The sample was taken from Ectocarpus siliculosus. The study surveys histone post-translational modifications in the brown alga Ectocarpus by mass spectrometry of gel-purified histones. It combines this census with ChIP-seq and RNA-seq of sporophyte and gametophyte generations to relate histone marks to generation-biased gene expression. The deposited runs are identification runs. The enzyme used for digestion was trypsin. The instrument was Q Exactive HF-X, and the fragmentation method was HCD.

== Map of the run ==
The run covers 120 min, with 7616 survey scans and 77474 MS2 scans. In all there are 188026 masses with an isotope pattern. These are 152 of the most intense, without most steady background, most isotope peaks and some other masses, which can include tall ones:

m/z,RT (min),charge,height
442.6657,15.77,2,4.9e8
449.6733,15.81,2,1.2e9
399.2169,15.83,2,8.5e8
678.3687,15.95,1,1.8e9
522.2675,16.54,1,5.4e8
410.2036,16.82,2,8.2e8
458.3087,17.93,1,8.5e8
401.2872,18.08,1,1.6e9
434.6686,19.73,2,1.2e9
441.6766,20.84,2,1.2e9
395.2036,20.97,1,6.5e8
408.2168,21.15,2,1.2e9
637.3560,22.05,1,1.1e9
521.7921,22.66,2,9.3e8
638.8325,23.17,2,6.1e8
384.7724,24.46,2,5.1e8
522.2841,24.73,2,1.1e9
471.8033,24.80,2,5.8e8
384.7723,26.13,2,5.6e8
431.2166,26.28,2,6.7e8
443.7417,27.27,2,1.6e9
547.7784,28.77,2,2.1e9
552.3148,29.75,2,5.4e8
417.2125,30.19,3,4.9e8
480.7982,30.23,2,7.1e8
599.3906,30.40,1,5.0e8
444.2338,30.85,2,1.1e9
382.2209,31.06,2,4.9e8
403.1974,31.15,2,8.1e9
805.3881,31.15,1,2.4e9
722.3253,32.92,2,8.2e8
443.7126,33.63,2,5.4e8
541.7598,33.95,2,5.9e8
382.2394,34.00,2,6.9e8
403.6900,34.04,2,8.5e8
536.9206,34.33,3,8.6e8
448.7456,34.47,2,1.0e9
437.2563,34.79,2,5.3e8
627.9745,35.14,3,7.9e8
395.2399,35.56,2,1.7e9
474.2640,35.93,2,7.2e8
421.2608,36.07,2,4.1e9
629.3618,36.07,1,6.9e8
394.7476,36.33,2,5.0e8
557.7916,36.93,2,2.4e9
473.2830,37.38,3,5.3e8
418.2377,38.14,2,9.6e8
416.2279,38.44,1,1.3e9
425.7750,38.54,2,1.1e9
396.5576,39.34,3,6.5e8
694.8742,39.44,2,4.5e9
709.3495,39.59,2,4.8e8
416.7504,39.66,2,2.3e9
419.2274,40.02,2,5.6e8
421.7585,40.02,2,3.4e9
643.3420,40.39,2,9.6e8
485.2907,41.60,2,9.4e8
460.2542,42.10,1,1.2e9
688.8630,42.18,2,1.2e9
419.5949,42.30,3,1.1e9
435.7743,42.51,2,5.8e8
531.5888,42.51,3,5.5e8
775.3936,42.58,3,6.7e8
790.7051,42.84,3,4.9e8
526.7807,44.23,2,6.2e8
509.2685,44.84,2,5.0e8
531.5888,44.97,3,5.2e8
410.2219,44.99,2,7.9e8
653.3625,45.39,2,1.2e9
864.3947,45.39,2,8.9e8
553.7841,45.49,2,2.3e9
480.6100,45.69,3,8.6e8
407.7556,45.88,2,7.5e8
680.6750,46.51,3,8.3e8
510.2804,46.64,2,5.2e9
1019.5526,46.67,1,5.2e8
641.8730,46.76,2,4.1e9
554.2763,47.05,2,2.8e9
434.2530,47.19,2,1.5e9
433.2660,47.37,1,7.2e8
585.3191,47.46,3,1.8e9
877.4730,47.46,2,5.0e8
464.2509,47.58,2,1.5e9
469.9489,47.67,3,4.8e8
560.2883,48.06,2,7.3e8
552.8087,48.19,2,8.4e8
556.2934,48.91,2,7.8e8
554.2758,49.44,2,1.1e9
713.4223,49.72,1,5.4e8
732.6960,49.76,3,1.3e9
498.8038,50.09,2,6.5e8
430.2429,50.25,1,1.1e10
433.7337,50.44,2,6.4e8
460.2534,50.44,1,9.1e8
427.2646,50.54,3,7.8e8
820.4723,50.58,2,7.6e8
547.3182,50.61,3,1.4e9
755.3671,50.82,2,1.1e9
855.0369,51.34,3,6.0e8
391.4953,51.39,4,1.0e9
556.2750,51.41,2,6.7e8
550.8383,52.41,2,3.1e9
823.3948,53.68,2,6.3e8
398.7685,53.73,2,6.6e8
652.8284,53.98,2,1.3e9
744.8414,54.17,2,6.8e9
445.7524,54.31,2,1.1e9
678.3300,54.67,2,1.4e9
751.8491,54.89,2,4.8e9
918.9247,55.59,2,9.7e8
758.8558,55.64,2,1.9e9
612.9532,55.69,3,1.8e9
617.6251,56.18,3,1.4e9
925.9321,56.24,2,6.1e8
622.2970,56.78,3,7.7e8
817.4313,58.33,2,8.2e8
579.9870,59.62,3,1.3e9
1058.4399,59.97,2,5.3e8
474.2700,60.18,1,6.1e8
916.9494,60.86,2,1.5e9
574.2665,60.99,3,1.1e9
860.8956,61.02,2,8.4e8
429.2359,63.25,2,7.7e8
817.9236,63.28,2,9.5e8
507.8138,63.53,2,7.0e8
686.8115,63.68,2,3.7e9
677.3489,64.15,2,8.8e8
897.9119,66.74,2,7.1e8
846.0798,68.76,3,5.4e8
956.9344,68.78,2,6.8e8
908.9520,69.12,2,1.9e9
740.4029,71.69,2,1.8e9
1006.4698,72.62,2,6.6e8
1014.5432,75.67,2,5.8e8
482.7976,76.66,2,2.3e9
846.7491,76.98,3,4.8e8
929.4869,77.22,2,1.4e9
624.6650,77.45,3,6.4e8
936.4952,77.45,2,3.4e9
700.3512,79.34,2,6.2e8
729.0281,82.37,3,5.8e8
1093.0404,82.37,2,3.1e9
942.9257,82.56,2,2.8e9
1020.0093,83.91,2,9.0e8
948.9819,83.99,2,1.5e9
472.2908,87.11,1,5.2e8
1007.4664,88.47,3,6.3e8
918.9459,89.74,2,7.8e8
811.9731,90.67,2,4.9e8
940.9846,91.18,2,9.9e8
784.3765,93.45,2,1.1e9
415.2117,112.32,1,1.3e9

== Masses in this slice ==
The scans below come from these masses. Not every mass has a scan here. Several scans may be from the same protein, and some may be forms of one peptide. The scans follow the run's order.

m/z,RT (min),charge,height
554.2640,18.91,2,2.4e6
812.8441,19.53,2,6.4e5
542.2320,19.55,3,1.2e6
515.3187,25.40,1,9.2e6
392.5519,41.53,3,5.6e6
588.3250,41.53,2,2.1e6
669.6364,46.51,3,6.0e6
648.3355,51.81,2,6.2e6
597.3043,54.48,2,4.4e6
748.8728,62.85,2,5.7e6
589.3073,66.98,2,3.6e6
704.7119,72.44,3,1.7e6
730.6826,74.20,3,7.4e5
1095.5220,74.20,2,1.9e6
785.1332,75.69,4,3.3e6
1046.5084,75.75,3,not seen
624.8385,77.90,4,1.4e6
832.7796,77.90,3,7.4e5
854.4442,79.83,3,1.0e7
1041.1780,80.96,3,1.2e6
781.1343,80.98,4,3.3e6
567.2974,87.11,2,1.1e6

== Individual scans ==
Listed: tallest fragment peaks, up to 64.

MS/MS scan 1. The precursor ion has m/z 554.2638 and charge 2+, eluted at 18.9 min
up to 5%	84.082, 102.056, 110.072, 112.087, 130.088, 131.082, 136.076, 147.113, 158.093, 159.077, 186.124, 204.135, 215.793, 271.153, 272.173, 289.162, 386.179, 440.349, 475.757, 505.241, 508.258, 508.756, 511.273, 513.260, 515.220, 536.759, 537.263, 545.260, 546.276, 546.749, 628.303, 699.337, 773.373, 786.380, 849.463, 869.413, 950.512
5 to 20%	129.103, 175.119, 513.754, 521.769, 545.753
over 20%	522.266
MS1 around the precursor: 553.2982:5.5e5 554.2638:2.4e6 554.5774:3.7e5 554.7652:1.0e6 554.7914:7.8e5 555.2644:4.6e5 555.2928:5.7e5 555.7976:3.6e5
Labelled peaks: 175.12: y1; 271.15: b2; 386.18: b3; 515.22: b4; 628.30: b5; 699.34: b6; 786.38: b7; 158.09: y1-NH3; 869.41: b8-CH4SO; 522.27: prec-CH4SO++; 545.26: prec-H2O++; 545.75: prec-NH3++; 102.06: imm E; 112.09: imm R-NH3
Interpretation: NRDEIASM[Oxidation]R 90%
From: pyruvate dehydrogenase (acetyl-transferring) (Pyruvate, D7FIP4)

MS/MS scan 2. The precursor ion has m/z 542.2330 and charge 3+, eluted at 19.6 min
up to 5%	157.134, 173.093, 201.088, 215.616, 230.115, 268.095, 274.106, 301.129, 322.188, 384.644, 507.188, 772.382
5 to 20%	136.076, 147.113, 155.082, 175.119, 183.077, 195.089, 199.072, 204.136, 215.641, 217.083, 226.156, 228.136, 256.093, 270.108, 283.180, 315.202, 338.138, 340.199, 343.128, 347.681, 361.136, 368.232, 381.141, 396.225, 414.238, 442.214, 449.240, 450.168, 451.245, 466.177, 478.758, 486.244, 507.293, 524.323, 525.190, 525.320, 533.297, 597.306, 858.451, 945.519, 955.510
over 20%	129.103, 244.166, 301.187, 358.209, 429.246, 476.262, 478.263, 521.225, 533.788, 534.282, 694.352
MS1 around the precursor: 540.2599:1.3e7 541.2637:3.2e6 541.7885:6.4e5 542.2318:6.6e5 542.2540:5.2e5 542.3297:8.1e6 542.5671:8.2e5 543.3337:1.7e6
Labelled peaks: 175.12: y1; 597.31: y5; 694.35: y6; 347.68: y6++; 301.13: b2; 466.18: b8++; 136.08: imm Y
Interpretation: YHGHSM[Oxidation]SDPGTTYR 90%
From: pyruvate dehydrogenase (acetyl-transferring) (Pyruvate, D7FIP4)

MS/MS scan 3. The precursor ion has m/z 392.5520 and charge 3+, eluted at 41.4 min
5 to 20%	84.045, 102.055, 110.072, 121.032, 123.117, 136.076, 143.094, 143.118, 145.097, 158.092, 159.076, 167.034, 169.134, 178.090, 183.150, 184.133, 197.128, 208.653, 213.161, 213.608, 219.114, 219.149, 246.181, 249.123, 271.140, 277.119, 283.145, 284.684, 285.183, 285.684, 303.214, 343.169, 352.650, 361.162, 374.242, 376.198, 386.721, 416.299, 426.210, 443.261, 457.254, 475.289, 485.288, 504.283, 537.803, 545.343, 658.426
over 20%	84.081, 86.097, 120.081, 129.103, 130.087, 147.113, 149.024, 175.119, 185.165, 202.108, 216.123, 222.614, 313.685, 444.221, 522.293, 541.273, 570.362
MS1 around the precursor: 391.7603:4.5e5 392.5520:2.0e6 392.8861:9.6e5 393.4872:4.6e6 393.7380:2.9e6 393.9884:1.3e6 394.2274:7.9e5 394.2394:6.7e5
Labelled peaks: 147.11: y1; 246.18: y2; 197.13: y3++; 522.29: y4; 537.80: y9++; 444.22: b4; 222.61: b4++; 541.27: b5; 271.14: b5++; 129.10: y1-H2O; 130.09: y1-NH3; 504.28: y4-H2O; 426.21: b4-H2O; 213.61: b4-H2O++; 145.10: a2; 249.12: internal-EF-CO; 277.12: internal-EF; 84.05: imm E-H2O; 84.08: imm K-NH3; 86.10: imm L/I; 102.06: imm E; 120.08: imm F
Interpretation: TARDPIEFVK 99%
From: pyruvate dehydrogenase (acetyl-transferring) (Pyruvate, D7FIP4)

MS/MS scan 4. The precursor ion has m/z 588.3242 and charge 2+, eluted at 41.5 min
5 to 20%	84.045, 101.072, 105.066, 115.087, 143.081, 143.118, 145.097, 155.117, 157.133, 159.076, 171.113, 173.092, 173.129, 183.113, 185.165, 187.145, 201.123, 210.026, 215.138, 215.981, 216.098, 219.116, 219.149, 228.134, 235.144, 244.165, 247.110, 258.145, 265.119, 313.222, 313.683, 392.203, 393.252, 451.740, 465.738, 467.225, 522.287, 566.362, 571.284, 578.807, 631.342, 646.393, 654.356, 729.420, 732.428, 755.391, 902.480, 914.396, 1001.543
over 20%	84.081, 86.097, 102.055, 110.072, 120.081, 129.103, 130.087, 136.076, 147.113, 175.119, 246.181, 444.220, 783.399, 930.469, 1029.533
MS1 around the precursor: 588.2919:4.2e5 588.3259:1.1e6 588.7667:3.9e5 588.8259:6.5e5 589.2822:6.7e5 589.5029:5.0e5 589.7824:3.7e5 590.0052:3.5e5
The same neutral mass as scan 3, in a different charge state and at about the same time. The peaks in common include scan 3's b4, y1, y2 and y4.
Labelled peaks: 147.11: y1; 246.18: y2; 393.25: y3; 522.29: y4; 732.43: y6; 173.09: b2; 444.22: b4; 654.36: b6; 783.40: b7; 392.20: b7++; 930.47: b8; 465.74: b8++; 1029.53: b9; 129.10: y1-H2O; 130.09: y1-NH3; 145.10: a2; 1001.54: a9; 84.05: imm E-H2O; 84.08: imm K-NH3; 86.10: imm L/I; 102.06: imm E; 120.08: imm F
Interpretation: TARDPIEFVK 99%
From: pyruvate dehydrogenase (acetyl-transferring) (Pyruvate, D7FIP4)

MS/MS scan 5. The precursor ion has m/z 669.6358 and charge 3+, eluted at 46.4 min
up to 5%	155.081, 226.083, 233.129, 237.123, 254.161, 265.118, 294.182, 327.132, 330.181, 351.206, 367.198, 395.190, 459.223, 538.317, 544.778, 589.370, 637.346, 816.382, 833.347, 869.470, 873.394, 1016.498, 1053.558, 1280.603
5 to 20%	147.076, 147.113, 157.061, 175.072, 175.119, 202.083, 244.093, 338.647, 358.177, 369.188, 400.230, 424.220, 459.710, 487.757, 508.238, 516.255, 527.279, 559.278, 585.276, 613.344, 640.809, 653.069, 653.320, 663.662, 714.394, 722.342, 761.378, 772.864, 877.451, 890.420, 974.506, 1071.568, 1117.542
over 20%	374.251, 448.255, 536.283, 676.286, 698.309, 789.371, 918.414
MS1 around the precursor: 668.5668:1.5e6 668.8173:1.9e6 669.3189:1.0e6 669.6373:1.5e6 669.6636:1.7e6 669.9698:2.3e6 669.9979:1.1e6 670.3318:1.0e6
Labelled peaks: 147.11: y1; 294.18: y2; 351.21: y3; 448.26: y4; 869.47: y8; 1016.50: y9; 1117.54: y10; 559.28: y10++; 1280.60: y11; 640.81: y11++; 722.34: y12++; 772.86: y13++; 816.38: y14++; 873.39: y15++; 175.07: b2; 527.28: y10-CH4SO++; 157.06: b2-H2O; 244.09: b3-H2O; 147.08: a2
Interpretation: SSSNSTYYTM[Oxidation]GNHIPGFK 99%
From: pyruvate dehydrogenase (acetyl-transferring) (Pyruvate, D7FIP4)

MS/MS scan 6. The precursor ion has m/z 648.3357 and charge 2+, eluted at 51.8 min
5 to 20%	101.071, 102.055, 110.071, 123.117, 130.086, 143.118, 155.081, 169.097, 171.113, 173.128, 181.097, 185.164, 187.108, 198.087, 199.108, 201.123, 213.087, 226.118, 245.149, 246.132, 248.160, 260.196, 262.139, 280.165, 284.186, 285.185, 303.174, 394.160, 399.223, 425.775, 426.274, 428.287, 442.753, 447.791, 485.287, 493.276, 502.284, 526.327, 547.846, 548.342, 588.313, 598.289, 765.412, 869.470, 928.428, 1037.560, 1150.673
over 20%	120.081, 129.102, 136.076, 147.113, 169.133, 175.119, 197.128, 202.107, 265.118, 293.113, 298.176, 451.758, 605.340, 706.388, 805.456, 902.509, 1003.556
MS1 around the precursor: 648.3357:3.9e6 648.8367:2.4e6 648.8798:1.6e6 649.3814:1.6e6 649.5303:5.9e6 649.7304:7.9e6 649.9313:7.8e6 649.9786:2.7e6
Labelled peaks: 175.12: y1; 605.34: y5; 303.17: y5++; 706.39: y6; 805.46: y7; 902.51: y8; 451.76: y8++; 1003.56: y9; 502.28: y9++; 293.11: b2; 394.16: b3; 588.31: y5-NH3; 442.75: y8-H2O++; 493.28: y9-H2O++; 265.12: a2; 155.08: internal-PG; 169.13: internal-PV-CO; 171.11: internal-TP-CO; 173.13: internal-VT-CO; 181.10: internal-TP-H2O; 197.13: internal-PV; 199.11: internal-TP; 201.12: internal-VT; 280.17: internal-TPV-H2O; 298.18: internal-TPV; 399.22: internal-TPVT; 102.06: imm E; 136.08: imm Y
Interpretation: YETPVTPGYIR 99%
From: pyruvate dehydrogenase (acetyl-transferring) (Pyruvate, D7FIP4)

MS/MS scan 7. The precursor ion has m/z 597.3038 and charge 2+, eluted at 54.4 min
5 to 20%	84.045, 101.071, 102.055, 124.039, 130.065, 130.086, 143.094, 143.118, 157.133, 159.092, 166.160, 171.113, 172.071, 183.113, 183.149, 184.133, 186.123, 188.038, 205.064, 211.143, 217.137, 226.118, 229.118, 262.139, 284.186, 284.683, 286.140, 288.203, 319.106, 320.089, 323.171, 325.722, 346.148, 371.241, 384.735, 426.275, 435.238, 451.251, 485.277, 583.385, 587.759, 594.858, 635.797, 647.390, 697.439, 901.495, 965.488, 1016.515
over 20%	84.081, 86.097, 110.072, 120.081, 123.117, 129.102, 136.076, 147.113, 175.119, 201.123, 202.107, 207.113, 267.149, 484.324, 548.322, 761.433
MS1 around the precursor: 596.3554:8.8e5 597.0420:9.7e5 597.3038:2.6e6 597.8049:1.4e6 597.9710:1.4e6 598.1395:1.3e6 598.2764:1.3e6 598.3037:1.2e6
Labelled peaks: 175.12: y1; 288.20: y2; 435.24: y3; 548.32: y4; 647.39: y5; 761.43: y6; 965.49: y8; 229.12: b2; 286.14: b3; 371.24: y3-CH4SO; 484.32: y4-CH4SO; 697.44: y6-CH4SO; 901.50: y8-CH4SO; 1016.52: y9-CH4SO; 201.12: a2; 319.11: internal-GM[Oxidation]N; 320.09: internal-DGM[Oxidation]; 86.10: imm L/I
Interpretation: LDGM[Oxidation]NVLM[Oxidation]IR 99%
From: pyruvate dehydrogenase (acetyl-transferring) (Pyruvate, D7FIP4)

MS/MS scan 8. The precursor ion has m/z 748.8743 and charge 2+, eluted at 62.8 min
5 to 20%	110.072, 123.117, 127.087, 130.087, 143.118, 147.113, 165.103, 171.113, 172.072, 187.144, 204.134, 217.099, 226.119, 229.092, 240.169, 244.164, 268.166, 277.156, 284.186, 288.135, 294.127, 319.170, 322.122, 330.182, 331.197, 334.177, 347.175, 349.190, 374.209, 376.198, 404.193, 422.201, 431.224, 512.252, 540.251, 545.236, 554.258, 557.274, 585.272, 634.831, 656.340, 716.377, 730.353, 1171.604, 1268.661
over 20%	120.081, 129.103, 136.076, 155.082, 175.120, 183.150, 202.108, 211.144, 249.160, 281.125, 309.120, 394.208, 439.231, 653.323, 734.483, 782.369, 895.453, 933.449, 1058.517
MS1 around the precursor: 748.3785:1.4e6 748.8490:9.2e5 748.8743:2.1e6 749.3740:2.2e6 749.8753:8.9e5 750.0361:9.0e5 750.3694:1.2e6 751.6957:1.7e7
Labelled peaks: 175.12: y1; 554.26: y4; 653.32: y5; 782.37: y6; 895.45: y7; 1171.60: y9; 1268.66: y10; 634.83: y10++; 172.07: b2; 229.09: b3; 439.23: b5; 1058.52: b10; 309.12: b4-NH3; 422.20: b5-NH3; 585.27: b6-NH3; 127.09: internal-GP-CO; 155.08: internal-GP; 183.15: internal-PI-CO; 211.14: internal-PI; 249.16: internal-IY-CO; 268.17: internal-GPI; 277.16: internal-IY; 374.21: internal-PIY; 136.08: imm Y
Interpretation: GNGPIYIEVDTYR 99%
From: pyruvate dehydrogenase (acetyl-transferring) (Pyruvate, D7FIP4)

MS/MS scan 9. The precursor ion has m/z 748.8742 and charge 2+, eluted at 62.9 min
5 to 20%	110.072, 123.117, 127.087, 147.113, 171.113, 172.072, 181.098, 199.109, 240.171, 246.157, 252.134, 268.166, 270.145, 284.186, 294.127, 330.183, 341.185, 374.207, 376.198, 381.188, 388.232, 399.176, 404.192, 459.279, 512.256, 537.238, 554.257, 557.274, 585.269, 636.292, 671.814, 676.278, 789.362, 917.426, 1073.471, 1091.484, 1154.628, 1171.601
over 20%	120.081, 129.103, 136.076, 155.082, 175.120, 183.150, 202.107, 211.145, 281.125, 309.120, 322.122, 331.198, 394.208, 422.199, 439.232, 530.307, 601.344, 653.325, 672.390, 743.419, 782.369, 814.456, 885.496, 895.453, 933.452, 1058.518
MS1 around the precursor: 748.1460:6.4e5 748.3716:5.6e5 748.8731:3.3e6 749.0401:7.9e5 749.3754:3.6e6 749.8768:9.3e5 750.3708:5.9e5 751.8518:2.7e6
The same precursor as scan 8 and at about the same time. The peaks in common include that scan's b5, b10, y1, y4, y5, y6, y7 and y9.
Labelled peaks: 175.12: y1; 554.26: y4; 653.33: y5; 782.37: y6; 895.45: y7; 1171.60: y9; 172.07: b2; 439.23: b5; 1058.52: b10; 309.12: b4-NH3; 585.27: b6-NH3; 268.17: internal-GPI; 374.21: internal-PIY; 136.08: imm Y
Interpretation: GNGPIYIEVDTYR 99%
From: pyruvate dehydrogenase (acetyl-transferring) (Pyruvate, D7FIP4)

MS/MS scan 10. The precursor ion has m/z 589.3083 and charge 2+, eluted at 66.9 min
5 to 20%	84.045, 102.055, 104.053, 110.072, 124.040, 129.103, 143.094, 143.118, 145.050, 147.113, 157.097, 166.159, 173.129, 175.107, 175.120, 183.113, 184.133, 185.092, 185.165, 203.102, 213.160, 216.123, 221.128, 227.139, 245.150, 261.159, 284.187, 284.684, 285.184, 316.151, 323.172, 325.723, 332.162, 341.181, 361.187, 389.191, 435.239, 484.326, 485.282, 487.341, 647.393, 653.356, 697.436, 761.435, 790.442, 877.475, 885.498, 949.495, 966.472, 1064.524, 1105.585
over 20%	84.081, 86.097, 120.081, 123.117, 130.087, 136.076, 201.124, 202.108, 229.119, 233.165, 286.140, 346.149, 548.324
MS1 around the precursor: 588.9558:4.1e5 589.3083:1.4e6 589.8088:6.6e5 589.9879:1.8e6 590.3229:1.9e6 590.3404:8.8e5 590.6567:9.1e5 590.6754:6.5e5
Against scan 7, this peptide measures about 15.99 Da lighter. The peaks in common include scan 7's b2, b3, y1, y3, y4, y5 and y6. Moved by the same mass: that scan's y8 to 949.50.
Labelled peaks: 175.12: y1; 435.24: y3; 548.32: y4; 647.39: y5; 761.44: y6; 949.50: y8; 1064.52: y9; 229.12: b2; 286.14: b3; 484.33: y4-CH4SO; 697.44: y6-CH4SO; 885.50: y8-CH4SO; 201.12: a2; 86.10: imm L/I; 104.05: imm M
Interpretation: LDGMNVLM[Oxidation]IR 99%
From: pyruvate dehydrogenase (acetyl-transferring) (Pyruvate, D7FIP4)

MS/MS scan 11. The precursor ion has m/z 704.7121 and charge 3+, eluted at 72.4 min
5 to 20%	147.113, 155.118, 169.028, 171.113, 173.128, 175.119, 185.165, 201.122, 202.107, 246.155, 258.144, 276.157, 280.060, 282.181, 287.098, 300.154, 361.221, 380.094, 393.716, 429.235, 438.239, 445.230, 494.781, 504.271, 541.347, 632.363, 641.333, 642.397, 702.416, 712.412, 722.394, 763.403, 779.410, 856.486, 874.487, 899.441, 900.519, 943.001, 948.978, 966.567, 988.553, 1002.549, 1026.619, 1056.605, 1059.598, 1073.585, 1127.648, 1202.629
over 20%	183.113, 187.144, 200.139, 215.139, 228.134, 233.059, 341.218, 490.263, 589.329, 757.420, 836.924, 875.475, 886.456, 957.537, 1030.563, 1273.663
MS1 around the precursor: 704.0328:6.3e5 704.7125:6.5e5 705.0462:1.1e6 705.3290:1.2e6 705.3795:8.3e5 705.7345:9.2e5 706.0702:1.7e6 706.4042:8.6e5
Labelled peaks: 147.11: y1; 276.16: y2; 504.27: y4; 632.36: y5; 874.49: y7; 1002.55: y8; 1073.59: y9; 1202.63: y10; 1273.66: y11; 722.39: y13++; 779.41: y14++; 836.92: y15++; 886.46: y16++; 943.00: y17++; 228.13: b2; 341.22: b3; 258.14: y2-H2O; 856.49: y7-H2O; 429.24: y7-NH3++; 200.14: a2; 287.10: internal-DNG
Interpretation: NLLVDNGLAEAQELKDIEK 99%
From: pyruvate dehydrogenase (acetyl-transferring) (Pyruvate, D7FIP4)

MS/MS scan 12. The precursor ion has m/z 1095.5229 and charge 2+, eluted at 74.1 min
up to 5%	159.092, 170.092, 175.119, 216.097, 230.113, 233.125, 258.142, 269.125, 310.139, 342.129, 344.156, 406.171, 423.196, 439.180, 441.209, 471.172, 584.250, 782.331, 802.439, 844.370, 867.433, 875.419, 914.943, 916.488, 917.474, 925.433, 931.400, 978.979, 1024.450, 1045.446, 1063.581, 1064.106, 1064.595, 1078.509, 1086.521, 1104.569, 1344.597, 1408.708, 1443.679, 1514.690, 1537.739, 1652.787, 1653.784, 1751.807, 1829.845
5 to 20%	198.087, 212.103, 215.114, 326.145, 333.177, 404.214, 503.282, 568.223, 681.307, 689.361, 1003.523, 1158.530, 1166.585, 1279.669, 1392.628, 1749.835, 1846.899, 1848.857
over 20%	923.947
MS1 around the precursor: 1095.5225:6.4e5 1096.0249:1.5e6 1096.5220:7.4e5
Labelled peaks: 333.18: y3; 404.21: y4; 503.28: y5; 689.36: y6; 802.44: y7; 916.49: y8; 1003.52: y9; 1166.59: y10; 1279.67: y11; 1408.71: y12; 1537.74: y13; 1652.79: y14; 1749.84: y15; 875.42: y15++; 1846.90: y16; 923.95: y16++; 216.10: b3; 344.16: b4; 441.21: b5; 782.33: b8; 1024.45: b10; 258.14: y2-H2O; 1829.85: y16-NH3; 914.94: y16-H2O++; 978.98: y17-H2O++; 198.09: b3-H2O; 326.15: b4-H2O; 423.20: b5-H2O; 1086.52: prec-H2O++; 212.10: internal-TQ-H2O; 230.11: internal-TQ; 310.14: internal-PPD; 342.13: internal-PDE; 439.18: internal-PPDE; 471.17: internal-PDEE; 568.22: internal-PPDEE; 681.31: internal-PPDEEL; 159.09: imm W; 1653.78: y14 13C
Interpretation: GGTQPPDEELYSNIWVAGEK 99%
From: pyruvate dehydrogenase (acetyl-transferring) (Pyruvate, D7FIP4)

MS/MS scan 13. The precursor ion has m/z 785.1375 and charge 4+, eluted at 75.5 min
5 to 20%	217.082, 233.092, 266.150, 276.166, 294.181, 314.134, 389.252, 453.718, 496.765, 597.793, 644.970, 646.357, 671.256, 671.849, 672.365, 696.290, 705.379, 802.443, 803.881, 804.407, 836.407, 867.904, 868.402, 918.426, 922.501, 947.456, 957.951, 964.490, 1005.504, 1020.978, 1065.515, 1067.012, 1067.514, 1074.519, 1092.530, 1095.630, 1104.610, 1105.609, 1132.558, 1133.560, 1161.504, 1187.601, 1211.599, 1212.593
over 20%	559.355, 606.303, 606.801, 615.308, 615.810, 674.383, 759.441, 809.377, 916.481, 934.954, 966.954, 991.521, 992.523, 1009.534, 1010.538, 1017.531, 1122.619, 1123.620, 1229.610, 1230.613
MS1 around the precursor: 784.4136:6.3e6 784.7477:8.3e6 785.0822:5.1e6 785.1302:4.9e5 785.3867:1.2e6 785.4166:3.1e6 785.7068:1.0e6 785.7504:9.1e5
Labelled peaks: 294.18: y2; 867.90: y14++; 918.43: y15++; 966.95: y16++; 644.97: y16+++; 1067.01: y18++; 696.29: b6; 809.38: b7; 453.72: b8++; 1005.50: b9; 1092.53: b10; 934.95: y16-CH4SO++; 957.95: y16-H2O++; 1074.52: b10-H2O; 1187.60: b11-H2O; 868.40: y14++ 13C; 1067.51: y18++ 13C
Interpretation: DIDTHNLPVSLPTEATTNREELM[Oxidation]SYFK 90%
From: pyruvate dehydrogenase (acetyl-transferring) (Pyruvate, D7FIP4)
Probably co-isolated: KLEQFLYSLPDTNQDGLITR/3 at m/z 784.41, with 276.17: y2; 389.25: y3; 559.36: y5; 646.36: b5; 674.38: y6; 759.44: b6; 802.44: y7; 916.48: y8; 922.50: b7; 1009.53: b8; 1017.53: y9; 1122.62: b9; 1132.56: y10; 1229.61: y11

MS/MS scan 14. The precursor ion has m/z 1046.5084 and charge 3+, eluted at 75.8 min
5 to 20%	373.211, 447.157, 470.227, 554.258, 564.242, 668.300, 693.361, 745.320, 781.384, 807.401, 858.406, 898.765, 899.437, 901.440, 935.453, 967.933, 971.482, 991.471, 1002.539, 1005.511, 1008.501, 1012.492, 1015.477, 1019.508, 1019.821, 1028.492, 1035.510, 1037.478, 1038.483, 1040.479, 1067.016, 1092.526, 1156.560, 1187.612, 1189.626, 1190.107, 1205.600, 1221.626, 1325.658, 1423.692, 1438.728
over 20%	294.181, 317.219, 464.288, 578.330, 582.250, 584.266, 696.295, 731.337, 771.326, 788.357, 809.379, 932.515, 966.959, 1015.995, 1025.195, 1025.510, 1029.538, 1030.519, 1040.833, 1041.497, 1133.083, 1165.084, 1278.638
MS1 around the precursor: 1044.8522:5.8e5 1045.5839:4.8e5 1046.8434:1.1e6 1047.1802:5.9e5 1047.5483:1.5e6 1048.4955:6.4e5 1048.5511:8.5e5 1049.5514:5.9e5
Same neutral mass as scan 13, in a different charge state and at about the same time. Recurring here: that scan's b6, b7, b9, b10, y2, y16++ and y18++.
Labelled peaks: 294.18: y2; 966.96: y16++; 1067.02: y18++; 1165.08: y20++; 1221.63: y21++; 1278.64: y22++; 582.25: b5; 696.30: b6; 809.38: b7; 1005.51: b9; 1092.53: b10; 1205.60: b11; 1156.56: y20-NH3++; 564.24: b5-H2O; 1187.61: b11-H2O; 693.36: b13-H2O++; 554.26: a5; 668.30: a6; 781.38: a7; 1040.83: prec-NH3+++
Interpretation: DIDTHNLPVSLPTEATTNREELM[Oxidation]SYFK 90%
From: pyruvate dehydrogenase (acetyl-transferring) (Pyruvate, D7FIP4)

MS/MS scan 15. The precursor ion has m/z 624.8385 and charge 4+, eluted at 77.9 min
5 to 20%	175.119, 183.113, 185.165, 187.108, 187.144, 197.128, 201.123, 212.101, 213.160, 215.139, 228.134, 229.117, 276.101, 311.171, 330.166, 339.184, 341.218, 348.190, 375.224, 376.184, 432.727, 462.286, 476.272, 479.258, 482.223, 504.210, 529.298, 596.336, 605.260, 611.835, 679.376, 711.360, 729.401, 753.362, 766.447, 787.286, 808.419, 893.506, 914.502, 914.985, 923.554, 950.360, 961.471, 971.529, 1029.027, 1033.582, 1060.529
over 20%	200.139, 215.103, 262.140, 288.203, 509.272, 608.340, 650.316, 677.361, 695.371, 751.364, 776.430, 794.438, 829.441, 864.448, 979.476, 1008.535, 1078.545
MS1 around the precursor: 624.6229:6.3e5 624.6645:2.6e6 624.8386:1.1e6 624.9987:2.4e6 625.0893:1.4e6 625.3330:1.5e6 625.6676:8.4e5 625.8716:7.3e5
Relative to scan 11, the neutral mass is about 384.21 Da heavier. The peaks in common include that scan's b2 and b3. Shifted by that mass, divided by the ion's charge: that scan's y13++ to 914.50 (y16++ here), y15++ to 1029.03 (y18++ here).
Labelled peaks: 175.12: y1; 288.20: y2; 729.40: y12++; 829.44: y14++; 914.50: y16++; 1029.03: y18++; 228.13: b2; 341.22: b3; 200.14: a2
Interpretation: NLLVDNGLAEAQELKDIEKDIR 90%
From: pyruvate dehydrogenase (acetyl-transferring) (Pyruvate, D7FIP4)

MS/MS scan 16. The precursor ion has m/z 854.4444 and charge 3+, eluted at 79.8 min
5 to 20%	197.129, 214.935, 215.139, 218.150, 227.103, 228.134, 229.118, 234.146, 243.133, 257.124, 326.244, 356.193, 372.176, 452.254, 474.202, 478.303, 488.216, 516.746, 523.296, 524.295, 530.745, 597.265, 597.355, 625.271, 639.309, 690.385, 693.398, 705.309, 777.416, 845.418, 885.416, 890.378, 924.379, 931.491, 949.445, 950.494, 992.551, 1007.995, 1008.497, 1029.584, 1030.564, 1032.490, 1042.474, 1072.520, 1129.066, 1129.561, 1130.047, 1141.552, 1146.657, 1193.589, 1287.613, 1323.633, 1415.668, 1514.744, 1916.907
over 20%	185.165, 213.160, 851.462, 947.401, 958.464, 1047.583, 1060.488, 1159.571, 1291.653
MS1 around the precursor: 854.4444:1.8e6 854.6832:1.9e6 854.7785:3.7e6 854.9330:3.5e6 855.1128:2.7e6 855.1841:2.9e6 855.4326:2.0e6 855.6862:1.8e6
Labelled peaks: 234.15: y2; 452.25: y4; 523.30: y5; 693.40: y7; 851.46: y9; 1047.58: y11; 524.30: y11++; 1146.66: y12; 705.31: b6; 890.38: b8; 947.40: b9; 474.20: b9++; 1060.49: b10; 530.75: b10++; 1159.57: b11; 1287.61: b13; 1415.67: b14; 1514.74: b15; 1129.07: b23++; 777.42: y8-NH3; 1029.58: y11-H2O; 1030.56: y11-NH3; 1042.47: b10-H2O; 1141.55: b11-H2O; 1032.49: a10; 197.13: internal-VP; 228.13: internal-QV; 257.12: internal-GAQ; 356.19: internal-GQGI; 1129.56: b23++ 13C
Interpretation: EHSFFGGQGIVGAQVPVGTGLAFASK 99%
From: pyruvate dehydrogenase (acetyl-transferring) (Pyruvate, D7FIP4)
Probably co-isolated: VLIAAEYNGVELEVPEFNHPSDSKSPDFLAK/4 at m/z 854.68, with 213.16: b2; 218.15: y2; 326.24: b3; 478.30: y4; 690.39: y6; 931.49: b9; 1291.65: y12

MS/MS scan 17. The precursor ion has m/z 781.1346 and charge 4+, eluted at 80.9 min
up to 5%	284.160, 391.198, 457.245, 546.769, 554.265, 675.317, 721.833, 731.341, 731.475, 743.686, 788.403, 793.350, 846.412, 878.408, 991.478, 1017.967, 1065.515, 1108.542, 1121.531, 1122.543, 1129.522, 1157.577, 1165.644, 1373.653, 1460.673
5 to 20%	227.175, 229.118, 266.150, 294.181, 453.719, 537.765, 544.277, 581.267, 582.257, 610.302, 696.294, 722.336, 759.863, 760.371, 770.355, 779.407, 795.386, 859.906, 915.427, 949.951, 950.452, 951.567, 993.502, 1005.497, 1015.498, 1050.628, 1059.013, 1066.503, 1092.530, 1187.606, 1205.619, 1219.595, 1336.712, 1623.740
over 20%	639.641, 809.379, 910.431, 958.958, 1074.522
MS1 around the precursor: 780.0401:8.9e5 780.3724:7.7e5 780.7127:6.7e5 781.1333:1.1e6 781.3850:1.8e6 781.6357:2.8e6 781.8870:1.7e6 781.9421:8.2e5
Relative to scan 14, this peptide measures about 15.99 Da lighter. Shared peaks include that scan's b5, b6, b7, b9, b10, b11 and y2. Moved by the same mass, divided by the ion's charge: that scan's y16++ to 958.96, y18++ to 1059.01.
Labelled peaks: 294.18: y2; 457.25: y3; 544.28: y4; 675.32: y5; 788.40: y6; 759.86: y12++; 795.39: y13++; 859.91: y14++; 910.43: y15++; 958.96: y16++; 639.64: y16+++; 1015.50: y17++; 1059.01: y18++; 1108.54: y19++; 229.12: b2; 582.26: b5; 696.29: b6; 809.38: b7; 453.72: b8++; 1005.50: b9; 1092.53: b10; 546.77: b10++; 1205.62: b11; 949.95: y16-H2O++; 1074.52: b10-H2O; 537.77: b10-H2O++; 1187.61: b11-H2O; 266.15: internal-PVS-H2O; 284.16: internal-PVS; 760.37: y12++ 13C; 950.45: y16-H2O++ 13C
Interpretation: DIDTHNLPVSLPTEATTNREELMSYFK 99%
From: pyruvate dehydrogenase (acetyl-transferring) (Pyruvate, D7FIP4)

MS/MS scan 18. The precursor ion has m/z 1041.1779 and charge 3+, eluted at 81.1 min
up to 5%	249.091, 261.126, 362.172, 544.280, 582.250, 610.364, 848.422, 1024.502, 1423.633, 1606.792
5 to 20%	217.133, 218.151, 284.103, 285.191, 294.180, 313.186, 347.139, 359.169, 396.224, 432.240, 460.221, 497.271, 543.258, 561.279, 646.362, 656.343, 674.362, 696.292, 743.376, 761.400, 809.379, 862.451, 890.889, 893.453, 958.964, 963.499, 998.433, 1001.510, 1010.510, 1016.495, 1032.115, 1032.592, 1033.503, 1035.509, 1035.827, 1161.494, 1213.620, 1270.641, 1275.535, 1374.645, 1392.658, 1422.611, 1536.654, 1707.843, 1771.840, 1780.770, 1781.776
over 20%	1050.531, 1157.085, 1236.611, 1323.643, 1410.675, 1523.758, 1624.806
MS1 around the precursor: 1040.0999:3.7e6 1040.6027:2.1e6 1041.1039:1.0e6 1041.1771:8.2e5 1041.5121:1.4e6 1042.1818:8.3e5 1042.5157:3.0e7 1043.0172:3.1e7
Same neutral mass as scan 17, at another charge and at about the same time. The peaks in common include scan 17's b5, b6, b7, y2, y4 and y16++.
Labelled peaks: 294.18: y2; 544.28: y4; 958.96: y16++; 1157.09: y20++; 1213.62: y21++; 1270.64: y22++; 582.25: b5; 696.29: b6; 809.38: b7; 1035.51: prec-NH3+++
Interpretation: DIDTHNLPVSLPTEATTNREELMSYFK 60%
From: pyruvate dehydrogenase (acetyl-transferring) (Pyruvate, D7FIP4), if the peptide is right
Probably co-isolated: WNPFNFNYTEEEYAEK/2 at m/z 1040.95, with 998.43: y8; 1161.49: y9; 1275.54: y10; 1422.61: y11; 1536.65: y12; 1780.77: y14

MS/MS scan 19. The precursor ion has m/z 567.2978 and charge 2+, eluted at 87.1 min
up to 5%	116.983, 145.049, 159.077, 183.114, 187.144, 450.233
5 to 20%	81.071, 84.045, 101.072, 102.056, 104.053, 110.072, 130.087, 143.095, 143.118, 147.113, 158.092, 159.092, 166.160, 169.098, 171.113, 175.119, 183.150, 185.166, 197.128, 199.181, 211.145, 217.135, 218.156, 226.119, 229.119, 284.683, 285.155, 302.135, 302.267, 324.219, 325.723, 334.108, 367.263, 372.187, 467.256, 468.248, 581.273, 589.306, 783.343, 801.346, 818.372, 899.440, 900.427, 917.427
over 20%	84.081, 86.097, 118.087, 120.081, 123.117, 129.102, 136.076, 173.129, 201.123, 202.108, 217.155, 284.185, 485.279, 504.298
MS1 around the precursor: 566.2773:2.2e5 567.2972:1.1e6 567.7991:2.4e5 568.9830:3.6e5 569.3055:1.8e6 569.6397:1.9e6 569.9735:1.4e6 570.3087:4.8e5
Labelled peaks: 118.09: y1; 217.16: y2; 201.12: b2; 372.19: b4; 485.28: b5; 818.37: b8; 183.11: b2-H2O; 467.26: b5-H2O; 468.25: b5-NH3; 801.35: b8-NH3; 899.44: b9-H2O; 900.43: b9-NH3; 173.13: a2; 285.16: internal-IGN; 302.14: internal-SDV; 334.11: internal-MSD; 86.10: imm L/I; 104.05: imm M
Interpretation: SIGNIMSDVVV 99%
From: pyruvate dehydrogenase (acetyl-transferring) (Pyruvate, D7FIP4)

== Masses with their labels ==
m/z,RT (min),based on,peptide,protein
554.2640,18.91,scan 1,NRDEIASM[Oxidation]R,Pyruvate
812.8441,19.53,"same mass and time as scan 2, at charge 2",YHGHSM[Oxidation]SDPGTTYR,Pyruvate
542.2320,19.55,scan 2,YHGHSM[Oxidation]SDPGTTYR,Pyruvate
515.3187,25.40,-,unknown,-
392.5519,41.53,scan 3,TARDPIEFVK,Pyruvate
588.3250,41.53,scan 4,TARDPIEFVK,Pyruvate
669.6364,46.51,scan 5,SSSNSTYYTM[Oxidation]GNHIPGFK,Pyruvate
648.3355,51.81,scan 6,YETPVTPGYIR,Pyruvate
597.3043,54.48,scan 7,LDGM[Oxidation]NVLM[Oxidation]IR,Pyruvate
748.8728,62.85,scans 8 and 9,GNGPIYIEVDTYR,Pyruvate
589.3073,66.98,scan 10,LDGMNVLM[Oxidation]IR,Pyruvate
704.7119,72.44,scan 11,NLLVDNGLAEAQELKDIEK,Pyruvate
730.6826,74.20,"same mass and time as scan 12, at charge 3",GGTQPPDEELYSNIWVAGEK,Pyruvate
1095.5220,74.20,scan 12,GGTQPPDEELYSNIWVAGEK,Pyruvate
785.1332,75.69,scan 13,DIDTHNLPVSLPTEATTNREELM[Oxidation]SYFK,Pyruvate
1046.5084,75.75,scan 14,DIDTHNLPVSLPTEATTNREELM[Oxidation]SYFK,Pyruvate
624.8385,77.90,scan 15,NLLVDNGLAEAQELKDIEKDIR,Pyruvate
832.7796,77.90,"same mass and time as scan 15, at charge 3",NLLVDNGLAEAQELKDIEKDIR,Pyruvate
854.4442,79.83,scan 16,EHSFFGGQGIVGAQVPVGTGLAFASK,Pyruvate
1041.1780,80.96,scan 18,DIDTHNLPVSLPTEATTNREELMSYFK (uncertain),"Pyruvate, if the peptide is right"
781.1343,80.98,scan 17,DIDTHNLPVSLPTEATTNREELMSYFK,Pyruvate
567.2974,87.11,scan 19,SIGNIMSDVVV,Pyruvate

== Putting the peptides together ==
- Scans 1, 2, 3, 4, 5, 6, 7, 8, 9, 10, 11, 12, 13, 14, 15, 16, 17 and 19: 13 peptides of pyruvate dehydrogenase (acetyl-transferring) (Pyruvate, D7FIP4). These scans cover residues 14-40, 105-130, 188-215, 228-295, 307-337 and 344-354 of its 354 residues. Scan 18 may belong here too.